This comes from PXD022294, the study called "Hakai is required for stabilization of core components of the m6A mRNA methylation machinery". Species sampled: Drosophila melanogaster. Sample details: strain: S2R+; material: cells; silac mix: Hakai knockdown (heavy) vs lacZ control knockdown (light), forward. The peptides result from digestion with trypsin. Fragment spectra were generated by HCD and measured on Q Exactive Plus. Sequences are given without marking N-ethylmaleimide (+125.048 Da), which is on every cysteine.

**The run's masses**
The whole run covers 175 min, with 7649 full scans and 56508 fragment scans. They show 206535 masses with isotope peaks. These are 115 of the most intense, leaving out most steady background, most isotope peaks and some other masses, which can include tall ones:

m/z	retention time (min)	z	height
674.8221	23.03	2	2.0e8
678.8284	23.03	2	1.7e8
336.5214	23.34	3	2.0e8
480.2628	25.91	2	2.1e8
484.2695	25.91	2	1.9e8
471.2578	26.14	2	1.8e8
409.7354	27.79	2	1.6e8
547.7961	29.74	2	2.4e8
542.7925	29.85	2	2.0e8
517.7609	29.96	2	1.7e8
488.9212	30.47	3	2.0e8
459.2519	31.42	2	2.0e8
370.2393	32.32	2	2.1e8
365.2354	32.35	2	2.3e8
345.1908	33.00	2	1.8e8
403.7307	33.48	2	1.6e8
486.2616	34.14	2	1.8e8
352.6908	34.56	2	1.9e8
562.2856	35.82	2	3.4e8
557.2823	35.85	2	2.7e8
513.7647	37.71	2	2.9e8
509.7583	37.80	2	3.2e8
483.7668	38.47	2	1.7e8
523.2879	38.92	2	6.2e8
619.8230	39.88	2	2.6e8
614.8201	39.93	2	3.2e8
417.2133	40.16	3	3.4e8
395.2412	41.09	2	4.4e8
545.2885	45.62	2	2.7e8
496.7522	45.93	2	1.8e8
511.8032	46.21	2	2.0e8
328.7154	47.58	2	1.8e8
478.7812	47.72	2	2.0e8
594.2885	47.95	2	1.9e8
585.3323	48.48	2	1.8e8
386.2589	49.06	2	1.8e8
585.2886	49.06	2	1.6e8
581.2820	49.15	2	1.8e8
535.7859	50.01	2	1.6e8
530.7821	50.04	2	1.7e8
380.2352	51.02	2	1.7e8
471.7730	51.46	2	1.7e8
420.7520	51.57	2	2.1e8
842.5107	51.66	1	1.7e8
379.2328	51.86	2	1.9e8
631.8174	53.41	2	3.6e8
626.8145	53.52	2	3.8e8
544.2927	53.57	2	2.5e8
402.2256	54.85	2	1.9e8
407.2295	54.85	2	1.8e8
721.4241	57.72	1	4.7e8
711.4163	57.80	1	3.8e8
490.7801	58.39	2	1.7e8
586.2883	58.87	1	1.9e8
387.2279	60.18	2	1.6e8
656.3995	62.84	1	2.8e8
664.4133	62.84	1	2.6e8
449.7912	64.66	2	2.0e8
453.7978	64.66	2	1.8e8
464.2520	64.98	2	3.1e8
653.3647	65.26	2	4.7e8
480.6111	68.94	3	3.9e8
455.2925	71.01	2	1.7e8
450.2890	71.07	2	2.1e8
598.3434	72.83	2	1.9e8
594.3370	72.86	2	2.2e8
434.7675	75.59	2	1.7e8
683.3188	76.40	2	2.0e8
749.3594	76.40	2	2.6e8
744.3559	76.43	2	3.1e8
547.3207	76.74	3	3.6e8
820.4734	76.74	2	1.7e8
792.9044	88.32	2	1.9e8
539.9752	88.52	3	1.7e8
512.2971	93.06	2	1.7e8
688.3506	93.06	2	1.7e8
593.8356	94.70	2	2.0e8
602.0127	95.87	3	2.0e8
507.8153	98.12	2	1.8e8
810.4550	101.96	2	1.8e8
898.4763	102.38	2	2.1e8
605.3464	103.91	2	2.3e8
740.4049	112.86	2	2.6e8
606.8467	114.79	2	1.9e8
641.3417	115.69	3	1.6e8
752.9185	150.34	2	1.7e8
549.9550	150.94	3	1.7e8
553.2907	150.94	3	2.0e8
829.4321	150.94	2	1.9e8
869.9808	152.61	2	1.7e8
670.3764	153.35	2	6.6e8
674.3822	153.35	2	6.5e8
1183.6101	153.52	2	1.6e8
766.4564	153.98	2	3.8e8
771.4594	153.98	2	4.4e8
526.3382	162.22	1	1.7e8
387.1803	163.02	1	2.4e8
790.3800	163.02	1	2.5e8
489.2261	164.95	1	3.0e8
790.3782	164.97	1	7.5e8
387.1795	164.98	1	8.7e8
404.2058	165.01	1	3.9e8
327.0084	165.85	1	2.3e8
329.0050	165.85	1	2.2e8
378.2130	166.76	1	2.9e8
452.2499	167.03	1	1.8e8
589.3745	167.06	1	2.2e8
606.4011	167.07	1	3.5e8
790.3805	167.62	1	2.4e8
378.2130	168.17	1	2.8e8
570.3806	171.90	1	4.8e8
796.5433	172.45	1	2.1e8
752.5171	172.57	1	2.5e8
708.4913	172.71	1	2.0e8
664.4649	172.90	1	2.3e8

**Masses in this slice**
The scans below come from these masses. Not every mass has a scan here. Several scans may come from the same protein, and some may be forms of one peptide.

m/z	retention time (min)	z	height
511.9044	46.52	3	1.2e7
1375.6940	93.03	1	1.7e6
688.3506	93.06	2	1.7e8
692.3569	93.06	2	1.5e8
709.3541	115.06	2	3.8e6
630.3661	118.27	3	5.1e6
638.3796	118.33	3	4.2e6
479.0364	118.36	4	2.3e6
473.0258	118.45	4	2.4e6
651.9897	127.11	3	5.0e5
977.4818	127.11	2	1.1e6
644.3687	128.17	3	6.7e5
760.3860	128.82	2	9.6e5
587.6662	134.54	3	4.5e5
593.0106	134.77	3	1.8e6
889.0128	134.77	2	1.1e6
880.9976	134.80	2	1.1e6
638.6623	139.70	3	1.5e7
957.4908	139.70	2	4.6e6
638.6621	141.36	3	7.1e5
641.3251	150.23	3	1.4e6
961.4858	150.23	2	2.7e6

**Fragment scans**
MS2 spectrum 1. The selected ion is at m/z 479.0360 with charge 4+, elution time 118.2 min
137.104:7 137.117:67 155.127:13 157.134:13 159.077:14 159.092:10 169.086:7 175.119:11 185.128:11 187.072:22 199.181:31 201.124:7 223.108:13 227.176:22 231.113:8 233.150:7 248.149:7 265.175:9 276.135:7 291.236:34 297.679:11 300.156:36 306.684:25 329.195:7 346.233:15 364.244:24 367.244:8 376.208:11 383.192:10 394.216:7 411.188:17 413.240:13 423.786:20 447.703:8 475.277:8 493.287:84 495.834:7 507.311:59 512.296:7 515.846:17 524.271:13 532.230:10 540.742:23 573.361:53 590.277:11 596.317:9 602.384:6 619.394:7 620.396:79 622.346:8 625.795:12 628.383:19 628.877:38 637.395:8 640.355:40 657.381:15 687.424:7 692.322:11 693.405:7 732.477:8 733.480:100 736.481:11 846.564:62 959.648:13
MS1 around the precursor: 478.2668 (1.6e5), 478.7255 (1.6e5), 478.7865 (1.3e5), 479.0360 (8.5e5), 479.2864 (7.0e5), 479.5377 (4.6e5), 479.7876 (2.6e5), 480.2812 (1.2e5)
First choice: GAK(+8)VEFQDALLLLSEK(+8)K(+8)
Reliability: 99%
What each peak is:
155.127  y1 +K(+8)
291.236  y2 +K(+8)
507.311  y4 +SE
620.396  y5 +L
733.480  y6 +L
367.244  y6^2+
846.564  y7 +L
423.786  y7^2+
959.648  y8 +L
515.846  y9^2+ +A
573.361  y10^2+ +D
637.395  y11^2+ +Q
265.175  b3 +GAK(+8)
364.244  b4 +V
493.287  b5 +E
640.355  b6 +F
137.117  y1-H2O
602.384  y5-H2O
628.383  y11-H2O^2+
628.877  y11-NH3^2+
248.149  b3-NH3
346.233  b4-H2O
475.277  b5-H2O
622.346  b6-H2O
157.134  int AL-CO
159.077  int DA-CO
185.128  int AL
187.072  int DA
199.181  int LL-CO
201.124  int LS
227.176  int LL
276.135  int FQ
300.156  int DAL
413.240  int DALL
512.296  int K(+8)VEF

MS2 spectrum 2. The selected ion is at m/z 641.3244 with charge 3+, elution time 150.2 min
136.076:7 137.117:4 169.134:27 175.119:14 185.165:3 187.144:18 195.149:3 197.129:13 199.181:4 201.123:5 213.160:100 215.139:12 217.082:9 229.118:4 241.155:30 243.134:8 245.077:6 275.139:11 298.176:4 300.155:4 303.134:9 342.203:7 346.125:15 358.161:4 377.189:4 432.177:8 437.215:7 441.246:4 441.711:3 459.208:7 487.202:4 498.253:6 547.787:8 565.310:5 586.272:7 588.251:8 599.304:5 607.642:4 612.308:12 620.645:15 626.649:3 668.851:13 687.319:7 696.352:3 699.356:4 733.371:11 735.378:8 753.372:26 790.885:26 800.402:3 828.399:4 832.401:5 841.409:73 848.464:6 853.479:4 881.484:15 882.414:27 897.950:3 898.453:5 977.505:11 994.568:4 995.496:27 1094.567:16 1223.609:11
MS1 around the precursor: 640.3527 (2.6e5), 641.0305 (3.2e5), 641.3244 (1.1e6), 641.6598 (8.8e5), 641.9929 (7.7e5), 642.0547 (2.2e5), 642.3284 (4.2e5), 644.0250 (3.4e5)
First choice: (+26)-TLTDELEVIEGMKFDR
Reliability: 75%
Runners-up: something unlisted - 25%
What each peak is:
175.119  y1 +R
437.215  y3 +FD
565.310  y4 +K
696.352  y5 +M
753.372  y6 +G
377.189  y6^2+
882.414  y7 +E
441.711  y7^2+
995.496  y8 +I
498.253  y8^2+
1094.567  y9 +V
547.787  y9^2+
1223.609  y10 +E
612.308  y10^2+
668.851  y11^2+ +L
733.371  y12^2+ +E
790.885  y13^2+ +D
841.409  y14^2+ +T
897.950  y15^2+ +L
241.155  b2 +(+26)-TL
342.203  b3 +T
586.272  b5 +DE
699.356  b6 +L
828.399  b7 +E
832.401  y14-H2O^2+
213.160  a2
800.402  a7
187.144  int LT-CO
197.129  int LT-H2O
201.123  int EV-CO
215.139  int LT
217.082  int TD
229.118  int EV
243.134  int EL
245.077  int DE
300.155  int IEG
346.125  int TDE
358.161  int DEL
459.208  int LTDE
487.202  int DELE
898.453  y15^2+ isotope

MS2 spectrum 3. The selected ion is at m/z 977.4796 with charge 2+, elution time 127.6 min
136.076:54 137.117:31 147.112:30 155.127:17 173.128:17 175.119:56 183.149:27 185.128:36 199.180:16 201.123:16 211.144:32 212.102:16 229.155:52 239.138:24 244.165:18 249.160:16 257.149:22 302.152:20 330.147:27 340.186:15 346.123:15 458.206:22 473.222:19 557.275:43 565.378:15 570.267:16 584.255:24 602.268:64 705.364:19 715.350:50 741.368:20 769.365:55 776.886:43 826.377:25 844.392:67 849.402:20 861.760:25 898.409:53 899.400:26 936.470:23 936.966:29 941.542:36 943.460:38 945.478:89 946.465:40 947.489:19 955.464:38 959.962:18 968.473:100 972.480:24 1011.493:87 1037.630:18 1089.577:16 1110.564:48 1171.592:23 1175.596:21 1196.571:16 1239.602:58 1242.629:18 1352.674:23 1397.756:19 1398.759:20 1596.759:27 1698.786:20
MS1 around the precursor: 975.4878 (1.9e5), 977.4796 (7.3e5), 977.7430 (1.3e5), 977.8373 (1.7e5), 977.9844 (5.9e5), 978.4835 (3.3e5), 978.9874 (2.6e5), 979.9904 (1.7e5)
First choice: (ac)-TLTDELEVIEGM(ox)KFDR
Reliability: 80%
Runners-up: something unlisted - 20%
What each peak is:
175.119  y1 +R
769.365  y6
898.409  y7 +E
1011.493  y8 +I
1110.564  y9 +V
1239.602  y10 +E
1352.674  y11 +L
741.368  y12^2+ +E
1596.759  y13 +D
849.402  y14^2+ +T
257.149  b2 +(ac)-TL
473.222  b4 +TD
602.268  b5 +E
715.350  b6 +L
844.392  b7 +E
943.460  b8 +V
705.364  y6-CH4SO
947.489  y8-CH4SO
1175.596  y10-CH4SO
239.138  b2-H2O
340.186  b3-H2O
584.255  b5-H2O
826.377  b7-H2O
229.155  a2
945.478  precursor-CH4SO^2+
968.473  precursor-H2O^2+
346.123  int TDE

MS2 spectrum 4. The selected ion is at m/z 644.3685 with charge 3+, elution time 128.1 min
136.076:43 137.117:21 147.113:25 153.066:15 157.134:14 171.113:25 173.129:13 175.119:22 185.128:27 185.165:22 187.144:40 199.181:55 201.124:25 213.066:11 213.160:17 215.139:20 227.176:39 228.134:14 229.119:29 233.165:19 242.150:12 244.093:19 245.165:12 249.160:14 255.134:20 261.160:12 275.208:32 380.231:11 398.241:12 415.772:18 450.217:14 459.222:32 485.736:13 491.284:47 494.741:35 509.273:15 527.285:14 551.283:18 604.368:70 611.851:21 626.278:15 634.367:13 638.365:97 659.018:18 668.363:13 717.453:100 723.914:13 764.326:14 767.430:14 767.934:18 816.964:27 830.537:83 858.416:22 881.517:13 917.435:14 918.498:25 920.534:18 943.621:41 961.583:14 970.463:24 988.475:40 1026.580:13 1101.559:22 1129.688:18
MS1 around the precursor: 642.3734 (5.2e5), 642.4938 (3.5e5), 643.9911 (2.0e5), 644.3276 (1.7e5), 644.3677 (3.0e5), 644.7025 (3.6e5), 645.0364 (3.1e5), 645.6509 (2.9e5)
First choice: (ac)-GAKVEFQDALLLLSEKK
Reliability: 80%
Runners-up: something unlisted - 20%
What each peak is:
147.113  y1 +K
275.208  y2 +K
491.284  y4 +SE
604.368  y5 +L
717.453  y6 +L
830.537  y7 +L
415.772  y7^2+
943.621  y8 +L
1129.688  y10 +DA
767.430  y13^2+ +EFQ
816.964  y14^2+ +V
398.241  b4
527.285  b5 +E
917.435  b8 +FQD
459.222  b8^2+
988.475  b9 +A
494.741  b9^2+
1101.559  b10 +L
551.283  b10^2+
153.066  b2-H2O
380.231  b4-H2O
509.273  b5-H2O
450.217  b8-H2O^2+
970.463  b9-H2O
485.736  b9-H2O^2+
638.365  precursor-H2O^3+
157.134  int AL-CO
173.129  int LS-CO
185.128  int AL
199.181  int LL-CO
201.124  int LS
227.176  int LL
229.119  int VE
244.093  int QD
767.934  y13^2+ isotope

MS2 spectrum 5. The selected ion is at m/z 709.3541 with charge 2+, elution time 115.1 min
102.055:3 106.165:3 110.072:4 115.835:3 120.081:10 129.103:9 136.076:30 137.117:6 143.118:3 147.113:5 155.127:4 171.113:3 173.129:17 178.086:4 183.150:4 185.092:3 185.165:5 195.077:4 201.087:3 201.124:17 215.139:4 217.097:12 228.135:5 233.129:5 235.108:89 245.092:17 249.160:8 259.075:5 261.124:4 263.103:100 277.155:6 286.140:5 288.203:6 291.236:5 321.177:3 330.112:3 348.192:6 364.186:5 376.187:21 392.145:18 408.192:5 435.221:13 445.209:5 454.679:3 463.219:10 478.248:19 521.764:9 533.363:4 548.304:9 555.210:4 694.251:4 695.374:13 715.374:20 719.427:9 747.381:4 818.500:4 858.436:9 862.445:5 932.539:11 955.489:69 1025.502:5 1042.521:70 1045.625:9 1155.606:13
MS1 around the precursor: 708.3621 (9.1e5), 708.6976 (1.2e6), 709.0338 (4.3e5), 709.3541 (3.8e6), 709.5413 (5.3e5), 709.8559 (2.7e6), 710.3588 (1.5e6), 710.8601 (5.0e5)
First choice: (ac)-GYISPYFINSSK
Reliability: 80%
Runners-up: something unlisted - 20%
What each peak is:
147.113  y1 +K
321.177  y3 +SS
435.221  y4 +N
548.304  y5 +I
695.374  y6 +F
348.192  y6^2+
858.436  y7 +Y
955.489  y8 +P
478.248  y8^2+
1042.521  y9 +S
521.764  y9^2+
1155.606  y10 +I
263.103  b2 +(ac)-GY
376.187  b3 +I
463.219  b4 +S
129.103  y1-H2O
1025.502  y9-NH3
245.092  b2-H2O
445.209  b4-H2O
235.108  a2
173.129  int IS-CO
185.092  int SP
201.124  int IS
228.135  int IN
233.129  int PY-CO
249.160  int YI-CO
261.124  int PY
277.155  int YI
364.186  int YIS
408.192  int PYF
120.081  imm. F
136.076  imm. Y

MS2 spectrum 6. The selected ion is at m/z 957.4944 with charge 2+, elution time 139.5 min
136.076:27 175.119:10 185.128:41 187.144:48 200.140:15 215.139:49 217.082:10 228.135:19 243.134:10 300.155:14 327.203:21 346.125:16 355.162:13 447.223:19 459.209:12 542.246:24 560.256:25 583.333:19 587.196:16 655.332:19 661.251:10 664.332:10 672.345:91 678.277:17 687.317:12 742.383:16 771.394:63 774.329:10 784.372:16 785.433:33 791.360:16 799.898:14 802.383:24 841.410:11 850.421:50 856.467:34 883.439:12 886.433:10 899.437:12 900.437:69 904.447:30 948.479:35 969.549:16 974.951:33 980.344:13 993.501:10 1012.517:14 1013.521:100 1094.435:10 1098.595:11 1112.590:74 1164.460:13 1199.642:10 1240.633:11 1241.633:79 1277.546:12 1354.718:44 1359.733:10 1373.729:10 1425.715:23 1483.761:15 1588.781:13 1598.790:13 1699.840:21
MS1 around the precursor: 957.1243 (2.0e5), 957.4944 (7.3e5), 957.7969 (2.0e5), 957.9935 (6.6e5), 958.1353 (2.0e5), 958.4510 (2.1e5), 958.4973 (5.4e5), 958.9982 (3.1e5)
First choice: TLTDELEVIEGMK(+8)FDR(+10)
Reliability: 90%
What each peak is:
185.128  y1 +R(+10)
300.155  y2 +D
447.223  y3 +F
583.333  y4 +K(+8)
771.394  y6 +GM
900.437  y7 +E
1013.521  y8 +I
1112.590  y9 +V
1241.633  y10 +E
1354.718  y11 +L
1483.761  y12 +E
742.383  y12^2+
1598.790  y13 +D
799.898  y13^2+
1699.840  y14 +T
850.421  y14^2+
215.139  b2 +TL
560.256  b5 +TDE
802.383  b7 +LE
841.410  y14-H2O^2+
542.246  b5-H2O
655.332  b6-H2O
784.372  b7-H2O
883.439  b8-H2O
187.144  a2
948.479  precursor-H2O^2+
217.082  int TD
243.134  int EL
346.125  int TDE
459.209  int LTDE

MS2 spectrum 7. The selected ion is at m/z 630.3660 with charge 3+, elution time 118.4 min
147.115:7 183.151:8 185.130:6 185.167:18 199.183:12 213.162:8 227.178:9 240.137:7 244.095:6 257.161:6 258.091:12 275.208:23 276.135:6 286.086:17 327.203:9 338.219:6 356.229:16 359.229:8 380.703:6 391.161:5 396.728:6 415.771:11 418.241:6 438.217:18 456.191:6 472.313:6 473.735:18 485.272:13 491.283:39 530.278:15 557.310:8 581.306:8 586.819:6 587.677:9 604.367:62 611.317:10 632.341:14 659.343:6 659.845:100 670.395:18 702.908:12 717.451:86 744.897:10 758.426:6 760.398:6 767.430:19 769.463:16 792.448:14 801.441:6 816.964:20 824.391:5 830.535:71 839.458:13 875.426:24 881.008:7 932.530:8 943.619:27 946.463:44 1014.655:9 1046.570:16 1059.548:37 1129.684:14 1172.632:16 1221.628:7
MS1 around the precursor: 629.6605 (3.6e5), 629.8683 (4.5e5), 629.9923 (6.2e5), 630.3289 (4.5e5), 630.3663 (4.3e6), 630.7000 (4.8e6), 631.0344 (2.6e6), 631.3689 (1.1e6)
First choice: GAKVEFQDALLLLSEKK
Reliability: 99%
What each peak is:
147.115  y1 +K
275.208  y2 +K
491.283  y4 +SE
604.367  y5 +L
717.451  y6 +L
359.229  y6^2+
830.535  y7 +L
415.771  y7^2+
943.619  y8 +L
472.313  y8^2+
1014.655  y9 +A
1129.684  y10 +D
702.908  y12^2+ +FQ
767.430  y13^2+ +E
816.964  y14^2+ +V
881.008  y15^2+ +K
587.677  y15^3+
257.161  b3 +GAK
356.229  b4 +V
485.272  b5 +E
632.341  b6 +F
760.398  b7 +Q
380.703  b7^2+
875.426  b8 +D
438.217  b8^2+
946.463  b9 +A
473.735  b9^2+
1059.548  b10 +L
530.278  b10^2+
1172.632  b11 +L
586.819  b11^2+
758.426  y13-H2O^2+
240.137  b3-NH3
338.219  b4-H2O
185.130  int AL
199.183  int LL-CO
227.178  int LL
244.095  int QD
276.135  int FQ
391.161  int FQD

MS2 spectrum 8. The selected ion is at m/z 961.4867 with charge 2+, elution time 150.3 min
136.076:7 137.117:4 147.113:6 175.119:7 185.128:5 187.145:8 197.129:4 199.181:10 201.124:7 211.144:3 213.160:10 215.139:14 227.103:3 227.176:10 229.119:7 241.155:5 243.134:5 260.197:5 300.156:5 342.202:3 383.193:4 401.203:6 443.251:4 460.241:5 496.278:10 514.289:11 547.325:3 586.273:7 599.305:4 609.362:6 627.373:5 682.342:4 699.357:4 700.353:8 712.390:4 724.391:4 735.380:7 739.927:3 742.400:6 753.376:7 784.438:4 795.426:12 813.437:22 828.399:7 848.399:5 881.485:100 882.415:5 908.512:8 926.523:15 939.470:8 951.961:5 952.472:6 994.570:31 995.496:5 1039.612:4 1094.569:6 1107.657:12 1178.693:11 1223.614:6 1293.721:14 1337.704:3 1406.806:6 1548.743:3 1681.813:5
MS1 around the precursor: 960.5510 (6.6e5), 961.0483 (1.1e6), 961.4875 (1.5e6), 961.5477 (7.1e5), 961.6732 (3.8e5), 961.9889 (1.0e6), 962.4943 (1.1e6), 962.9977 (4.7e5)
First choice: (+26)-TLTDELEVIEGMKFDR
Reliability: 80%
Runners-up: something unlisted - 20%
What each peak is:
175.119  y1 +R
753.376  y6
882.415  y7 +E
995.496  y8 +I
1094.569  y9 +V
1223.614  y10 +E
1681.813  y14
241.155  b2 +(+26)-TL
342.202  b3 +T
586.273  b5 +DE
699.357  b6 +L
828.399  b7 +E
213.160  a2
952.472  precursor-H2O^2+

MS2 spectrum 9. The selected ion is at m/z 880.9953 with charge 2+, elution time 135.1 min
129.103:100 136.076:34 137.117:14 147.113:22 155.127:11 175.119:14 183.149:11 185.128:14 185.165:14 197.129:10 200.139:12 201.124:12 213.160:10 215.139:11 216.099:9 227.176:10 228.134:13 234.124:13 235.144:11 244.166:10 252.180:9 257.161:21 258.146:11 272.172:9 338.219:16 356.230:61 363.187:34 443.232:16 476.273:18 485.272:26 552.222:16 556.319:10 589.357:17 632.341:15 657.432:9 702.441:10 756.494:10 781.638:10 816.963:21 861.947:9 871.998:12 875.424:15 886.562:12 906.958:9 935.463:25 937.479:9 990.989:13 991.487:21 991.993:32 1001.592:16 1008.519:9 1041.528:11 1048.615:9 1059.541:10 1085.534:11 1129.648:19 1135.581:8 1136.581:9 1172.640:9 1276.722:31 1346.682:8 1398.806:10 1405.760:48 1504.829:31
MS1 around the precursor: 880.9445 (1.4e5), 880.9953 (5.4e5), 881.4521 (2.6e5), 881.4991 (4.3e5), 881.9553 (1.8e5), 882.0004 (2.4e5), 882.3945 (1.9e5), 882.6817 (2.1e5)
Relative to scan 7, this peptide measures about 128.10 Da lighter. The peaks in common include scan 7's b3, b4, b5, b6, b8, b10, b11 and y1. Shifted by that mass: that scan's y4 to 363.187 (y3 here), y5 to 476.273 (y4 here), y6 to 589.357 (y5 here), y7 to 702.441 (y6 here), y9 to 886.562 (y8 here).
First choice: GAKVEFQDALLLLSEK
Reliability: 99%
What each peak is:
147.113  y1 +K
363.187  y3 +SE
476.273  y4 +L
589.357  y5 +L
702.441  y6 +L
886.562  y8 +AL
1001.592  y9 +D
1129.648  y10 +Q
1276.722  y11 +F
1405.760  y12 +E
1504.829  y13 +V
816.963  y14^2+ +K
257.161  b3 +GAK
356.230  b4 +V
485.272  b5 +E
632.341  b6 +F
875.424  b8 +QD
1059.541  b10 +AL
1172.640  b11 +L
1398.806  b13 +LL
129.103  y1-H2O
258.146  y2-H2O
556.319  y10-H2O^2+
338.219  b4-H2O
1041.528  b10-H2O
871.998  precursor-H2O^2+
185.128  int AL
200.139  int AK
201.124  int LS
227.176  int LL

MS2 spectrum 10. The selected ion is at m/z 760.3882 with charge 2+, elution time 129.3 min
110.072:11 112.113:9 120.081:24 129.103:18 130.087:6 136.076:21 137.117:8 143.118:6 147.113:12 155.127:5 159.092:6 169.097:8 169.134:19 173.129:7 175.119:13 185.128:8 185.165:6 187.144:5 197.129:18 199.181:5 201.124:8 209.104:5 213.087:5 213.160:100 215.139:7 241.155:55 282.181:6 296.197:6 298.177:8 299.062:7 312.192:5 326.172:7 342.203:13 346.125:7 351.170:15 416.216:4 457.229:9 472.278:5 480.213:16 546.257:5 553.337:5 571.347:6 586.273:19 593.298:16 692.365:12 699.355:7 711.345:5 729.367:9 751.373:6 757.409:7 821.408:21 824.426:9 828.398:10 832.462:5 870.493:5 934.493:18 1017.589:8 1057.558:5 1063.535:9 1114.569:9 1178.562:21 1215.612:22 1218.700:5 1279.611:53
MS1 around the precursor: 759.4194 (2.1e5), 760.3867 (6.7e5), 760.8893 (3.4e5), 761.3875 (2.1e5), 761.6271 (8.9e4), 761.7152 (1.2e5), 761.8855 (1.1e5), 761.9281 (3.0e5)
First choice: (+26)-TLTDELEVIEGM(ox)K
Reliability: 75%
Runners-up: something unlisted - 25%
What each peak is:
147.113  y1 +K
351.170  y3 +GM(ox)
480.213  y4 +E
593.298  y5 +I
692.365  y6 +V
821.408  y7 +E
934.493  y8 +L
1063.535  y9 +E
1178.562  y10 +D
1279.611  y11 +T
241.155  b2 +(+26)-TL
342.203  b3 +T
457.229  b4 +D
586.273  b5 +E
699.355  b6 +L
828.398  b7 +E
129.103  y1-H2O
130.087  y1-NH3
416.216  y4-CH4SO
757.409  y7-CH4SO
870.493  y8-CH4SO
1114.569  y10-CH4SO
1215.612  y11-CH4SO
213.160  a2
751.373  precursor-H2O^2+
187.144  int LT-CO
197.129  int LT-H2O
215.139  int LT
346.125  int TDE

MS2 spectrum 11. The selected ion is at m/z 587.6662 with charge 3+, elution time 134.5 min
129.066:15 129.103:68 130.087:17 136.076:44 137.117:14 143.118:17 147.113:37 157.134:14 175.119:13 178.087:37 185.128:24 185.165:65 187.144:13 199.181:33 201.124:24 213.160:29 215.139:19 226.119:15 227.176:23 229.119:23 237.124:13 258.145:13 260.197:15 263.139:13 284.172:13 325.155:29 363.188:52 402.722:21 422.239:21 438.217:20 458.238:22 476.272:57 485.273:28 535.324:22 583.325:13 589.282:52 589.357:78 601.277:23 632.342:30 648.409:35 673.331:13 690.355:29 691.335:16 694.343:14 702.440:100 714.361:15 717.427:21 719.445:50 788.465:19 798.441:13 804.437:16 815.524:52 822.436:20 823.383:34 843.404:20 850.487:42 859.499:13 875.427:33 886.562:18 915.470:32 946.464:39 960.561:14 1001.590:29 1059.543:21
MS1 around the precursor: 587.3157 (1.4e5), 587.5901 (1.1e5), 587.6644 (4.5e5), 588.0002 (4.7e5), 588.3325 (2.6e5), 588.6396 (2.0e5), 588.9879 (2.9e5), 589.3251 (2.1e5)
Same neutral mass as scan 9, at another charge. The peaks in common include scan 9's b10, y1, y3, y4, y5, y6, y8 and y9.
First choice: GAKVEFQDALLLLSEK
Reliability: 99%
What each peak is:
147.113  y1 +K
363.188  y3 +SE
476.272  y4 +L
589.357  y5 +L
702.440  y6 +L
815.524  y7 +L
886.562  y8 +A
1001.590  y9 +D
129.066  b2 +GA
485.273  b5 +KVE
632.342  b6 +F
875.427  b8 +QD
438.217  b8^2+
946.464  b9 +A
1059.543  b10 +L
129.103  y1-H2O
130.087  y1-NH3
258.145  y2-H2O

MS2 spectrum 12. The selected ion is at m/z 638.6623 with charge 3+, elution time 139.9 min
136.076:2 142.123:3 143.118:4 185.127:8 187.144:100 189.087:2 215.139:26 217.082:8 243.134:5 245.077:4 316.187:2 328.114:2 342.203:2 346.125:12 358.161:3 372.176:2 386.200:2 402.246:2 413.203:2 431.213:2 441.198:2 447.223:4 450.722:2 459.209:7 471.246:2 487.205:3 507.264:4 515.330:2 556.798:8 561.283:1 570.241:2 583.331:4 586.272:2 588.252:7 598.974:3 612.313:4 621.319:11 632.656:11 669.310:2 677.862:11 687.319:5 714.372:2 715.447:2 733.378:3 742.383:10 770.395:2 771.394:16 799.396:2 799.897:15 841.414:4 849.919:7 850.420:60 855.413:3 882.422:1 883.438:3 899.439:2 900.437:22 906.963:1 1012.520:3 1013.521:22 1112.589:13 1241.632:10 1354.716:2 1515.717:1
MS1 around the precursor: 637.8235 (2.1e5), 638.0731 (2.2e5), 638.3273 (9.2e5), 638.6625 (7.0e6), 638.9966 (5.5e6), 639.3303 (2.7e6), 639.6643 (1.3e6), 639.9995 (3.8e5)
Same neutral mass as scan 6, in a different charge state and at about the same time. The peaks in common include that scan's y7, y8, y9, y10, y11, y12^2+, y13^2+ and y14^2+.
First choice: TLTDELEVIEGMK(+8)FDR(+10)
Reliability: 99%
What each peak is:
185.127  y1 +R(+10)
447.223  y3 +FD
583.331  y4 +K(+8)
714.372  y5 +M
771.394  y6 +G
386.200  y6^2+
900.437  y7 +E
450.722  y7^2+
1013.521  y8 +I
507.264  y8^2+
1112.589  y9 +V
556.798  y9^2+
1241.632  y10 +E
621.319  y10^2+
1354.716  y11 +L
677.862  y11^2+
742.383  y12^2+ +E
799.897  y13^2+ +D
850.420  y14^2+ +T
906.963  y15^2+ +L
215.139  b2 +TL
316.187  b3 +T
431.213  b4 +D
882.422  y7-H2O
612.313  y10-H2O^2+
733.378  y12-H2O^2+
841.414  y14-H2O^2+
413.203  b4-H2O
883.438  b8-H2O
799.396  b14-NH3^2+
187.144  a2
632.656  precursor-H2O^3+
189.087  int TD-CO
217.082  int TD
243.134  int EL
245.077  int DE
328.114  int TDE-H2O
342.203  int LEV
346.125  int TDE
358.161  int DEL
372.176  int ELE
459.209  int LTDE
471.246  int ELEV
487.205  int DELE

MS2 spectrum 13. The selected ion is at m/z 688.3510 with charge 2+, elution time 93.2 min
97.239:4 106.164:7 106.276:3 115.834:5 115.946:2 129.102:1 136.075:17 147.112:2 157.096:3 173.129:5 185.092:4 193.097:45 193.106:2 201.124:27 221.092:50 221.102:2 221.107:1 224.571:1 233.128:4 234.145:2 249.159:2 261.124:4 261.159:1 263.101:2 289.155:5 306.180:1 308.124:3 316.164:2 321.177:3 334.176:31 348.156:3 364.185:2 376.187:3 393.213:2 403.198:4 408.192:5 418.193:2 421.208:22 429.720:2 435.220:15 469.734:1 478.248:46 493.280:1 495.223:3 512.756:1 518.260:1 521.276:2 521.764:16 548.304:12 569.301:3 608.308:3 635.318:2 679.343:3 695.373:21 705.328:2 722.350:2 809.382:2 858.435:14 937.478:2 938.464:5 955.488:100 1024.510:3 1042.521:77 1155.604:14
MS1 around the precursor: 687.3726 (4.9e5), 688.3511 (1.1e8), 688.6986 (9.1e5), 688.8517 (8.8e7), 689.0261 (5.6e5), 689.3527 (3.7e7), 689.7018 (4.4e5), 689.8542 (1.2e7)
First choice: GYISPYFINSSK
Reliability: 99%
What each peak is:
147.112  y1 +K
234.145  y2 +S
321.177  y3 +S
435.220  y4 +N
548.304  y5 +I
695.373  y6 +F
858.435  y7 +Y
429.720  y7^2+
955.488  y8 +P
478.248  y8^2+
1042.521  y9 +S
521.764  y9^2+
1155.604  y10 +I
221.092  b2 +GY
334.176  b3 +I
421.208  b4 +S
518.260  b5 +P
129.102  y1-H2O
418.193  y4-NH3
937.478  y8-H2O
938.464  y8-NH3
469.734  y8-NH3^2+
1024.510  y9-H2O
512.756  y9-H2O^2+
569.301  y10-H2O^2+
316.164  b3-H2O
403.198  b4-H2O
193.097  a2
306.180  a3
393.213  a4
679.343  precursor-H2O^2+
157.096  int SP-CO
173.129  int IS-CO
185.092  int SP
201.124  int IS
233.128  int PY-CO
261.124  int PY
261.159  int FI
348.156  int SPY
364.185  int YIS
408.192  int PYF
495.223  int SPYF
521.276  int PYFI
635.318  int PYFIN
722.350  int PYFINS
136.075  imm. Y

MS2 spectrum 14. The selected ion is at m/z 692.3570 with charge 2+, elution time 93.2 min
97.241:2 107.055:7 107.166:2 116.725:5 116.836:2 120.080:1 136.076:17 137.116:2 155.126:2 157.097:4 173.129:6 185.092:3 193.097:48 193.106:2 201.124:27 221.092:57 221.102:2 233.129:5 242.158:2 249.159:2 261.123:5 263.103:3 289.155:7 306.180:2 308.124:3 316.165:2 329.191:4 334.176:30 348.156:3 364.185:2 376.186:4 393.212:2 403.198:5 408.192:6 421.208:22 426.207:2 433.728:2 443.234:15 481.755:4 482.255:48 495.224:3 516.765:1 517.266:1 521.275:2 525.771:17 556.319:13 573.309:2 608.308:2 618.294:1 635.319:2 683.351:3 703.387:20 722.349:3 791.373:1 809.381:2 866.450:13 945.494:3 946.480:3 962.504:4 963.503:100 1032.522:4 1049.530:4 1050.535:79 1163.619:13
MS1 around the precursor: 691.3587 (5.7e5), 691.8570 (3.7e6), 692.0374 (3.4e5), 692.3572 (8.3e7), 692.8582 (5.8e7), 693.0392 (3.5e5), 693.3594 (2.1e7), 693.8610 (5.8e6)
Against scan 13, this peptide measures about 8.01 Da heavier. The peaks in common include scan 13's b2, b3 and b4. Shifted by that mass: scan 13's y1 to 155.126, y2 to 242.158, y3 to 329.191, y4 to 443.234, y5 to 556.319.
First choice: GYISPYFINSSK(+8)
Reliability: 99%
What each peak is:
155.126  y1 +K(+8)
242.158  y2 +S
329.191  y3 +S
443.234  y4 +N
556.319  y5 +I
703.387  y6 +F
866.450  y7 +Y
433.728  y7^2+
963.503  y8 +P
482.255  y8^2+
1050.535  y9 +S
525.771  y9^2+
1163.619  y10 +I
221.092  b2 +GY
334.176  b3 +I
421.208  b4 +S
137.116  y1-H2O
426.207  y4-NH3
945.494  y8-H2O
946.480  y8-NH3
1032.522  y9-H2O
516.765  y9-H2O^2+
573.309  y10-H2O^2+
316.165  b3-H2O
403.198  b4-H2O
193.097  a2
306.180  a3
393.212  a4
683.351  precursor-H2O^2+
157.097  int SP-CO
173.129  int IS-CO
185.092  int SP
201.124  int IS
233.129  int PY-CO
261.123  int PY
348.156  int SPY
364.185  int YIS
408.192  int PYF
495.224  int SPYF
521.275  int PYFI
635.319  int PYFIN
722.349  int PYFINS
120.080  imm. F
136.076  imm. Y
517.266  y9-H2O^2+ isotope

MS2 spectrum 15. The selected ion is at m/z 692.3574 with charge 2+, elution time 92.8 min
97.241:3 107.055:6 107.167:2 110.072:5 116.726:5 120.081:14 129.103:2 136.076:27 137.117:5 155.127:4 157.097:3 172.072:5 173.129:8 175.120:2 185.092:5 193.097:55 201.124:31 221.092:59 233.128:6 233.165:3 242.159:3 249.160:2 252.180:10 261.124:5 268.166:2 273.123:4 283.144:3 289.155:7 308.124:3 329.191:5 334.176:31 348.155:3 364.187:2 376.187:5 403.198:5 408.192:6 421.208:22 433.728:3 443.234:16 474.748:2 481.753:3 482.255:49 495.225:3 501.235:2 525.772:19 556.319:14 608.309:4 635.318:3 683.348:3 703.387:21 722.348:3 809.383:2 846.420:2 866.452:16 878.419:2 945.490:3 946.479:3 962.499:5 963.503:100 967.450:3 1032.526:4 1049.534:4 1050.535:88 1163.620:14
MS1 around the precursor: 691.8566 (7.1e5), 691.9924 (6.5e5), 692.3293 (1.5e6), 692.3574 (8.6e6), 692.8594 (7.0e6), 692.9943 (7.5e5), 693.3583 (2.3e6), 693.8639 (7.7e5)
The same precursor as scan 14 and at about the same time. Shared peaks include scan 14's y6, y7, y7^2+, y8, y8^2+, y9, y9^2+ and y10.
First choice: GYISPYFINSSK(+8)
Reliability: 99%
What each peak is:
155.127  y1 +K(+8)
242.159  y2 +S
329.191  y3 +S
443.234  y4 +N
556.319  y5 +I
703.387  y6 +F
866.452  y7 +Y
433.728  y7^2+
963.503  y8 +P
482.255  y8^2+
1050.535  y9 +S
525.772  y9^2+
1163.620  y10 +I
221.092  b2 +GY
334.176  b3 +I
421.208  b4 +S
137.117  y1-H2O
945.490  y8-H2O
946.479  y8-NH3
1032.526  y9-H2O
403.198  b4-H2O
193.097  a2
683.348  precursor-H2O^2+
157.097  int SP-CO
173.129  int IS-CO
185.092  int SP
201.124  int IS
233.128  int PY-CO
261.124  int PY
348.155  int SPY
364.187  int YIS
408.192  int PYF
495.225  int SPYF
635.318  int PYFIN
722.348  int PYFINS
120.081  imm. F
136.076  imm. Y

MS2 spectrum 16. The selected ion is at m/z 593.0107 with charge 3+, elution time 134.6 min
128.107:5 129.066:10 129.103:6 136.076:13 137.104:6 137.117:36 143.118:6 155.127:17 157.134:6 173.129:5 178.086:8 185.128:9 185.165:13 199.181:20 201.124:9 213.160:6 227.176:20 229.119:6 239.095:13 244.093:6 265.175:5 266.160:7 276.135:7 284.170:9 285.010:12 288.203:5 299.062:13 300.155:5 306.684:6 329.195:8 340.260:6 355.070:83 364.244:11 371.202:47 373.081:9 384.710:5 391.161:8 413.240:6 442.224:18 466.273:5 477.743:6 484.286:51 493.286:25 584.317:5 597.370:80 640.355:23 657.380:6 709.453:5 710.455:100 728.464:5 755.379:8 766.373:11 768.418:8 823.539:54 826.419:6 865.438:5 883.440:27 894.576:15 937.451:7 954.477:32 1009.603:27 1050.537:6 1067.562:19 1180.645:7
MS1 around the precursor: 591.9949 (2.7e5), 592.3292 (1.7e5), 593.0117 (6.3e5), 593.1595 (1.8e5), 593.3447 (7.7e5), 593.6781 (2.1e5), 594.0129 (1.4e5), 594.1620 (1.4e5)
Relative to scan 1, this peptide measures about 136.10 Da lighter. The peaks in common include scan 1's b3, b4, b5, b6 and y1. Shifted by that mass: scan 1's y4 to 371.202 (y3 here), y5 to 484.286 (y4 here), y6 to 597.370 (y5 here), y7 to 710.455 (y6 here), y8 to 823.539 (y7 here).
First choice: GAK(+8)VEFQDALLLLSEK(+8)
Reliability: 99%
What each peak is:
155.127  y1 +K(+8)
284.170  y2 +E
371.202  y3 +S
484.286  y4 +L
597.370  y5 +L
710.455  y6 +L
823.539  y7 +L
894.576  y8 +A
1009.603  y9 +D
129.066  b2 +GA
265.175  b3 +K(+8)
364.244  b4 +V
493.286  b5 +E
640.355  b6 +F
768.418  b7 +Q
384.710  b7^2+
883.440  b8 +D
442.224  b8^2+
954.477  b9 +A
477.743  b9^2+
1067.562  b10 +L
1180.645  b11 +L
137.117  y1-H2O
266.160  y2-H2O
466.273  y4-H2O
865.438  b8-H2O
937.451  b9-NH3
1050.537  b10-NH3
157.134  int AL-CO
173.129  int LS-CO
185.128  int AL
199.181  int LL-CO
201.124  int LS
227.176  int LL
229.119  int VE
244.093  int QD
276.135  int FQ
300.155  int DAL
340.260  int LLL
391.161  int FQD
413.240  int DALL

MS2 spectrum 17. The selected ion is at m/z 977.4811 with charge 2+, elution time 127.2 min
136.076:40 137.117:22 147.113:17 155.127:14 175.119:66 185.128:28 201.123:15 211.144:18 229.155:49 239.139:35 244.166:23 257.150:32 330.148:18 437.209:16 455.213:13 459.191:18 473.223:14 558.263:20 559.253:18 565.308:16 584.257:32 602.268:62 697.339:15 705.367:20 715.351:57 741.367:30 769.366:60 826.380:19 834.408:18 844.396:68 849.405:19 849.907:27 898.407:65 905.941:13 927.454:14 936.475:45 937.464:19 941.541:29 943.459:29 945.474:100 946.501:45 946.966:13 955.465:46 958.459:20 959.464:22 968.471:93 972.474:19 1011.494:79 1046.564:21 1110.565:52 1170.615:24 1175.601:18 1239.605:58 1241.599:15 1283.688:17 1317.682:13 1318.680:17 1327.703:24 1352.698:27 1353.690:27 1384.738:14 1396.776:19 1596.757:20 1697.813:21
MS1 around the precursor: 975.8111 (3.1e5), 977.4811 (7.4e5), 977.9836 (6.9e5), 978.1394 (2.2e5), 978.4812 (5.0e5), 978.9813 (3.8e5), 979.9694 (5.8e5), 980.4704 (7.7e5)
First choice: (ac)-TLTDELEVIEGM(ox)KFDR
Reliability: 85%
Runners-up: something unlisted - 15%
What each peak is:
175.119  y1 +R
437.209  y3 +FD
565.308  y4 +K
769.366  y6 +GM(ox)
898.407  y7 +E
1011.494  y8 +I
1110.565  y9 +V
1239.605  y10 +E
1352.698  y11 +L
741.367  y12^2+ +E
1596.757  y13 +D
1697.813  y14 +T
849.405  y14^2+
905.941  y15^2+ +L
257.150  b2 +(ac)-TL
473.223  b4 +TD
602.268  b5 +E
715.351  b6 +L
844.396  b7 +E
943.459  b8 +V
705.367  y6-CH4SO
834.408  y7-CH4SO
1046.564  y9-CH4SO
1175.601  y10-CH4SO
239.139  b2-H2O
455.213  b4-H2O
584.257  b5-H2O
697.339  b6-H2O
826.380  b7-H2O
229.155  a2
945.474  precursor-CH4SO^2+
968.471  precursor-H2O^2+
849.907  y14^2+ isotope
1353.690  y11 isotope

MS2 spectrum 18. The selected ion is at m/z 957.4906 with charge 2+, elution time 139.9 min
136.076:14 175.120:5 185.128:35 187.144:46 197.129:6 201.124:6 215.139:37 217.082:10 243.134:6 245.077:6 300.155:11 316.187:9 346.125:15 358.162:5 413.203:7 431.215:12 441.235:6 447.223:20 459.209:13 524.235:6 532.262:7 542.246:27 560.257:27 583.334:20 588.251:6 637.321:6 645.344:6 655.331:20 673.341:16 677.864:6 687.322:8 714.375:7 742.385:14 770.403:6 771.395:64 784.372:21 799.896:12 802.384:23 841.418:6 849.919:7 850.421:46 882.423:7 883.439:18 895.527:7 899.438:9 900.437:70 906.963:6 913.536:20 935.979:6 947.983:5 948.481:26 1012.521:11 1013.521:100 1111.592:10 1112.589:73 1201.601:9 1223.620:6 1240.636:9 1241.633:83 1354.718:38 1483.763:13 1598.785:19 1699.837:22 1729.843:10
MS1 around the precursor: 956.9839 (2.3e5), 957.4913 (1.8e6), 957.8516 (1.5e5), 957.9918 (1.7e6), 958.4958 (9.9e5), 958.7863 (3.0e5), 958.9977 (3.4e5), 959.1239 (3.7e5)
Same neutral mass as scan 12, at another charge and at about the same time. Shared peaks include scan 12's y9, y10, y11, y11^2+, y12^2+, y13^2+, y14^2+ and y15^2+.
First choice: TLTDELEVIEGMK(+8)FDR(+10)
Reliability: 99%
What each peak is:
185.128  y1 +R(+10)
300.155  y2 +D
447.223  y3 +F
583.334  y4 +K(+8)
714.375  y5 +M
771.395  y6 +G
900.437  y7 +E
1013.521  y8 +I
1112.589  y9 +V
1241.633  y10 +E
1354.718  y11 +L
677.864  y11^2+
1483.763  y12 +E
742.385  y12^2+
1598.785  y13 +D
799.896  y13^2+
1699.837  y14 +T
850.421  y14^2+
906.963  y15^2+ +L
215.139  b2 +TL
316.187  b3 +T
431.215  b4 +D
560.257  b5 +E
673.341  b6 +L
802.384  b7 +E
1729.843  b15
882.423  y7-H2O
1223.620  y10-H2O
841.418  y14-H2O^2+
197.129  b2-H2O
413.203  b4-H2O
542.246  b5-H2O
655.331  b6-H2O
784.372  b7-H2O
883.439  b8-H2O
187.144  a2
532.262  a5
645.344  a6
948.481  precursor-H2O^2+
217.082  int TD
243.134  int EL
245.077  int DE
346.125  int TDE
358.162  int DEL
459.209  int LTDE

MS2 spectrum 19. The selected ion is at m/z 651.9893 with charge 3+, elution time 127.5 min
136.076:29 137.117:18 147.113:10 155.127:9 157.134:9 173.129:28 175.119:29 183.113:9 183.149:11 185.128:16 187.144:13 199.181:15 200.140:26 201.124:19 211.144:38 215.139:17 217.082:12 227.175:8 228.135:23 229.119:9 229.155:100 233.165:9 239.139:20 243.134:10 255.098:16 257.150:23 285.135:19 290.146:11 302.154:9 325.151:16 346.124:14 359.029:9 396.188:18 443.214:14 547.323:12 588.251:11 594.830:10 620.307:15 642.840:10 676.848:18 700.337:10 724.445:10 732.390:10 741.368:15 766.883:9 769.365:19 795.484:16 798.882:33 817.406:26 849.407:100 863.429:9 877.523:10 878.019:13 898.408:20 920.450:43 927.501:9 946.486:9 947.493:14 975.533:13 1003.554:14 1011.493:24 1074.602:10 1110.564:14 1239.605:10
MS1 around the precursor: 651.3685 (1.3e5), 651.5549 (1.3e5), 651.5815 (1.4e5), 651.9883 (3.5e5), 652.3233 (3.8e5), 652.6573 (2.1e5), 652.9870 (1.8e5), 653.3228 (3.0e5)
Same neutral mass as scan 17, at another charge and at about the same time. Shared peaks include that scan's y1, y6, y7, y8, y9, y10, y12^2+ and y14^2+.
First choice: (ac)-TLTDELEVIEGM(ox)KFDR
Reliability: 80%
Runners-up: something unlisted - 20%
What each peak is:
175.119  y1 +R
290.146  y2 +D
769.365  y6
898.408  y7 +E
1011.493  y8 +I
1110.564  y9 +V
1239.605  y10 +E
620.307  y10^2+
676.848  y11^2+ +L
741.368  y12^2+ +E
798.882  y13^2+ +D
849.407  y14^2+ +T
257.150  b2 +(ac)-TL
947.493  y8-CH4SO
766.883  y13-CH4SO^2+
817.406  y14-CH4SO^2+
239.139  b2-H2O
229.155  a2
346.124  int TDE

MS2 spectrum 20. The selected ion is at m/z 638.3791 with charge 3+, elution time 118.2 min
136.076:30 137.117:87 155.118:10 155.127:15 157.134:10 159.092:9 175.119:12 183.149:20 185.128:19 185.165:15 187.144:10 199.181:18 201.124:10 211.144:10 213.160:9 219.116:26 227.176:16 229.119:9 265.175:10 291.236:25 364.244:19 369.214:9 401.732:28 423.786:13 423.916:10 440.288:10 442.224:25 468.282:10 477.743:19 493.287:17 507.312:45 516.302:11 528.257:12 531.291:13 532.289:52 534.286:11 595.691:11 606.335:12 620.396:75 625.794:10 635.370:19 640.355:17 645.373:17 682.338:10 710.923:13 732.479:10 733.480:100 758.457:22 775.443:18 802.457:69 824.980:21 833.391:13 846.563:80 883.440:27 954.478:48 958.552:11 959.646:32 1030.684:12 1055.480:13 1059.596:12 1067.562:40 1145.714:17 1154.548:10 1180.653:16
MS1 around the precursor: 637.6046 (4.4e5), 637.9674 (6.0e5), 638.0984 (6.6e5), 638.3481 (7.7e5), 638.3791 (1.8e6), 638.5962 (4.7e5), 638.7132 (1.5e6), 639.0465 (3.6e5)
Same neutral mass as scan 1, at another charge and at about the same time. Recurring here: that scan's y1, y2, y4, y5, y6, y7, y7^2+ and y8.
First choice: GAK(+8)VEFQDALLLLSEK(+8)K(+8)
Reliability: 99%
What each peak is:
155.127  y1 +K(+8)
291.236  y2 +K(+8)
507.312  y4 +SE
620.396  y5 +L
733.480  y6 +L
846.563  y7 +L
423.786  y7^2+
959.646  y8 +L
1030.684  y9 +A
1145.714  y10 +D
710.923  y12^2+ +FQ
775.443  y13^2+ +E
824.980  y14^2+ +V
595.691  y15^3+ +K(+8)
265.175  b3 +GAK(+8)
364.244  b4 +V
493.287  b5 +E
640.355  b6 +F
883.440  b8 +QD
442.224  b8^2+
954.478  b9 +A
477.743  b9^2+
1067.562  b10 +L
534.286  b10^2+
1180.653  b11 +L
137.117  y1-H2O
157.134  int AL-CO
185.128  int AL
199.181  int LL-CO
201.124  int LS
227.176  int LL
229.119  int VE

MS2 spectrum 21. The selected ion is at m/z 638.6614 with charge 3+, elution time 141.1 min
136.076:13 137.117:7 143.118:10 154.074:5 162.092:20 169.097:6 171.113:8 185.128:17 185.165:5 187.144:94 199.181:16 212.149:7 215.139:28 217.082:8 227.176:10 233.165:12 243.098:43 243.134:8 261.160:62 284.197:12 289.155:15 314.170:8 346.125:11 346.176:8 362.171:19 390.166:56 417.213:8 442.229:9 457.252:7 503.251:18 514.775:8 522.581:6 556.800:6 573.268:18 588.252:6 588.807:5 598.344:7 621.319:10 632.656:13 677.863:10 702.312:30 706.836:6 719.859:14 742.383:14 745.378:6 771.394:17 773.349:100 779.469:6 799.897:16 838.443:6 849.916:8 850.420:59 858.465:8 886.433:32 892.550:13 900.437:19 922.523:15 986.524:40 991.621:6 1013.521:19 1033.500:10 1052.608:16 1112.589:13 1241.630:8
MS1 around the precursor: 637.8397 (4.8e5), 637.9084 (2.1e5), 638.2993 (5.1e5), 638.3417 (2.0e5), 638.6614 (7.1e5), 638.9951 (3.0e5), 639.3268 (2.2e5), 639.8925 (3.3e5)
The same precursor as scan 12. Shared peaks include that scan's y9, y9^2+, y10, y10^2+, y11^2+, y12^2+, y13^2+ and y14^2+.
First choice: TLTDELEVIEGMK(+8)FDR(+10)
Reliability: 99%
What each peak is:
185.128  y1 +R(+10)
771.394  y6
900.437  y7 +E
1013.521  y8 +I
1112.589  y9 +V
556.800  y9^2+
1241.630  y10 +E
621.319  y10^2+
677.863  y11^2+ +L
742.383  y12^2+ +E
799.897  y13^2+ +D
850.420  y14^2+ +T
215.139  b2 +TL
187.144  a2
632.656  precursor-H2O^3+
346.125  int TDE

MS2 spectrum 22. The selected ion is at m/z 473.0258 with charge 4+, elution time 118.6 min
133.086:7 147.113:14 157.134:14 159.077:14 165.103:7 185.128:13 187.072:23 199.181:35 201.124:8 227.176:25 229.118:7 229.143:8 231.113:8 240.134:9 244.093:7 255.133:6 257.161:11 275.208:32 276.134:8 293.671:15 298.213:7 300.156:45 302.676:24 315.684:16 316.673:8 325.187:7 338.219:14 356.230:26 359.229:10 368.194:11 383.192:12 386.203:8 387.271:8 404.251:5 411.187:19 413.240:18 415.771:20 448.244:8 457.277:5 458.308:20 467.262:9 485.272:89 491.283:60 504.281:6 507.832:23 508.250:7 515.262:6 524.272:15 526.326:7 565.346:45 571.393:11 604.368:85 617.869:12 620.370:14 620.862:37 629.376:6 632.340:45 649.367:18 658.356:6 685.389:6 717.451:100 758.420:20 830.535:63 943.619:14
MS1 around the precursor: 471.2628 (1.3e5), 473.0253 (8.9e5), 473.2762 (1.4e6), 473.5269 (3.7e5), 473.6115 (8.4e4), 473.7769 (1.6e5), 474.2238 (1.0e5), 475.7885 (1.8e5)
The same neutral mass as scan 7, in a different charge state and at about the same time. Shared peaks include that scan's y2, y4, y5, y6, y6^2+, y7, y7^2+ and y8.
First choice: GAKVEFQDALLLLSEKK
Reliability: 99%
What each peak is:
147.113  y1 +K
275.208  y2 +K
404.251  y3 +E
491.283  y4 +S
604.368  y5 +L
717.451  y6 +L
359.229  y6^2+
830.535  y7 +L
415.771  y7^2+
943.619  y8 +L
507.832  y9^2+ +A
565.346  y10^2+ +D
629.376  y11^2+ +Q
257.161  b3 +GAK
356.230  b4 +V
485.272  b5 +E
632.340  b6 +F
316.673  b6^2+
620.370  y11-H2O^2+
620.862  y11-NH3^2+
758.420  y13-H2O^2+
240.134  b3-NH3
338.219  b4-H2O
467.262  b5-H2O
457.277  a5
157.134  int AL-CO
159.077  int DA-CO
185.128  int AL
187.072  int DA
199.181  int LL-CO
201.124  int LS
227.176  int LL
229.118  int VE
244.093  int QD
276.134  int FQ
298.213  int ALL
300.156  int DAL
413.240  int DALL
504.281  int KVEF

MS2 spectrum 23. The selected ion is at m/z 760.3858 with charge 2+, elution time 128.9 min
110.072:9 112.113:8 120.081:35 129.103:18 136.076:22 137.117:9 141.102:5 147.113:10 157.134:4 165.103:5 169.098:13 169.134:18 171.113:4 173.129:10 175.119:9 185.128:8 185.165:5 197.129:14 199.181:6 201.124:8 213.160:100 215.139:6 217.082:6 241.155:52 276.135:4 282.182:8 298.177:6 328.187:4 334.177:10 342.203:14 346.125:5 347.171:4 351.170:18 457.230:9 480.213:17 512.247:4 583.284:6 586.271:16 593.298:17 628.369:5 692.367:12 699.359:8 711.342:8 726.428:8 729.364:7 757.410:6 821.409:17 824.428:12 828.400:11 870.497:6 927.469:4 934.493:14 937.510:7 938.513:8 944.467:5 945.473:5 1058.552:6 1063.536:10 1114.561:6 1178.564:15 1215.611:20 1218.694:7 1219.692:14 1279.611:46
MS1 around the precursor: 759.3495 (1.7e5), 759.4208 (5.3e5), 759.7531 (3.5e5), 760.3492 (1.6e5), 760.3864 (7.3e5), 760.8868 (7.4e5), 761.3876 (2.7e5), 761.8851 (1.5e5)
First choice: (+26)-TLTDELEVIEGM(ox)K
Reliability: 75%
Runners-up: something unlisted - 25%
What each peak is:
147.113  y1 +K
351.170  y3 +GM(ox)
480.213  y4 +E
593.298  y5 +I
692.367  y6 +V
821.409  y7 +E
934.493  y8 +L
1063.536  y9 +E
1178.564  y10 +D
1279.611  y11 +T
241.155  b2 +(+26)-TL
342.203  b3 +T
457.230  b4 +D
586.271  b5 +E
699.359  b6 +L
828.400  b7 +E
927.469  b8 +V
129.103  y1-H2O
628.369  y6-CH4SO
757.410  y7-CH4SO
870.497  y8-CH4SO
1114.561  y10-CH4SO
1215.611  y11-CH4SO
213.160  a2
197.129  int LT-H2O
215.139  int LT
217.082  int TD
346.125  int TDE

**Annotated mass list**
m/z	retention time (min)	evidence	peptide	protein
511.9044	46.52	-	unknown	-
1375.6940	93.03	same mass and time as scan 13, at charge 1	GYISPYFINSSK	Hsp60A
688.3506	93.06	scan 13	GYISPYFINSSK	Hsp60A
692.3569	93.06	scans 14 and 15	GYISPYFINSSK(+8)	Hsp60A
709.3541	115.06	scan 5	(ac)-GYISPYFINSSK (uncertain)	Hsp60A, if the peptide is right
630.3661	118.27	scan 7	GAKVEFQDALLLLSEKK	Hsp60A
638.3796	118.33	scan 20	GAK(+8)VEFQDALLLLSEK(+8)K(+8)	Hsp60A
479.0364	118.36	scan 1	GAK(+8)VEFQDALLLLSEK(+8)K(+8)	Hsp60A
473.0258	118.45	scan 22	GAKVEFQDALLLLSEKK	Hsp60A
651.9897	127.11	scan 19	(ac)-TLTDELEVIEGM(ox)KFDR (uncertain)	Hsp60A, if the peptide is right
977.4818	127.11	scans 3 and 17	(ac)-TLTDELEVIEGM(ox)KFDR	Hsp60A
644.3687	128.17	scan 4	(ac)-GAKVEFQDALLLLSEKK (uncertain)	Hsp60A, if the peptide is right
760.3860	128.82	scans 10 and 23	(+26)-TLTDELEVIEGM(ox)K (uncertain)	Hsp60A, if the peptide is right
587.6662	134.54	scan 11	GAKVEFQDALLLLSEK	Hsp60A
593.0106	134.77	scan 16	GAK(+8)VEFQDALLLLSEK(+8)	Hsp60A
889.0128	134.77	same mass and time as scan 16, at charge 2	GAK(+8)VEFQDALLLLSEK(+8)	Hsp60A
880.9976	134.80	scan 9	GAKVEFQDALLLLSEK	Hsp60A
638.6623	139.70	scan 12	TLTDELEVIEGMK(+8)FDR(+10)	Hsp60A
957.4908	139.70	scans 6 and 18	TLTDELEVIEGMK(+8)FDR(+10)	Hsp60A
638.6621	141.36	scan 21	TLTDELEVIEGMK(+8)FDR(+10)	Hsp60A
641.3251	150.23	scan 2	(+26)-TLTDELEVIEGMKFDR (uncertain)	Hsp60A, if the peptide is right
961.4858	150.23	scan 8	(+26)-TLTDELEVIEGMKFDR (uncertain)	Hsp60A, if the peptide is right

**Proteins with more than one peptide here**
- Scans 1, 6, 7, 9, 11, 12, 13, 14, 15, 16, 17, 18, 20, 21 and 22: 4 peptides of Heat shock protein 60A (Hsp60A, O02649). These scans cover residues 202-246 of its 573 residues. Scans 2, 3, 4, 5, 8, 10, 19 and 23 may belong here too.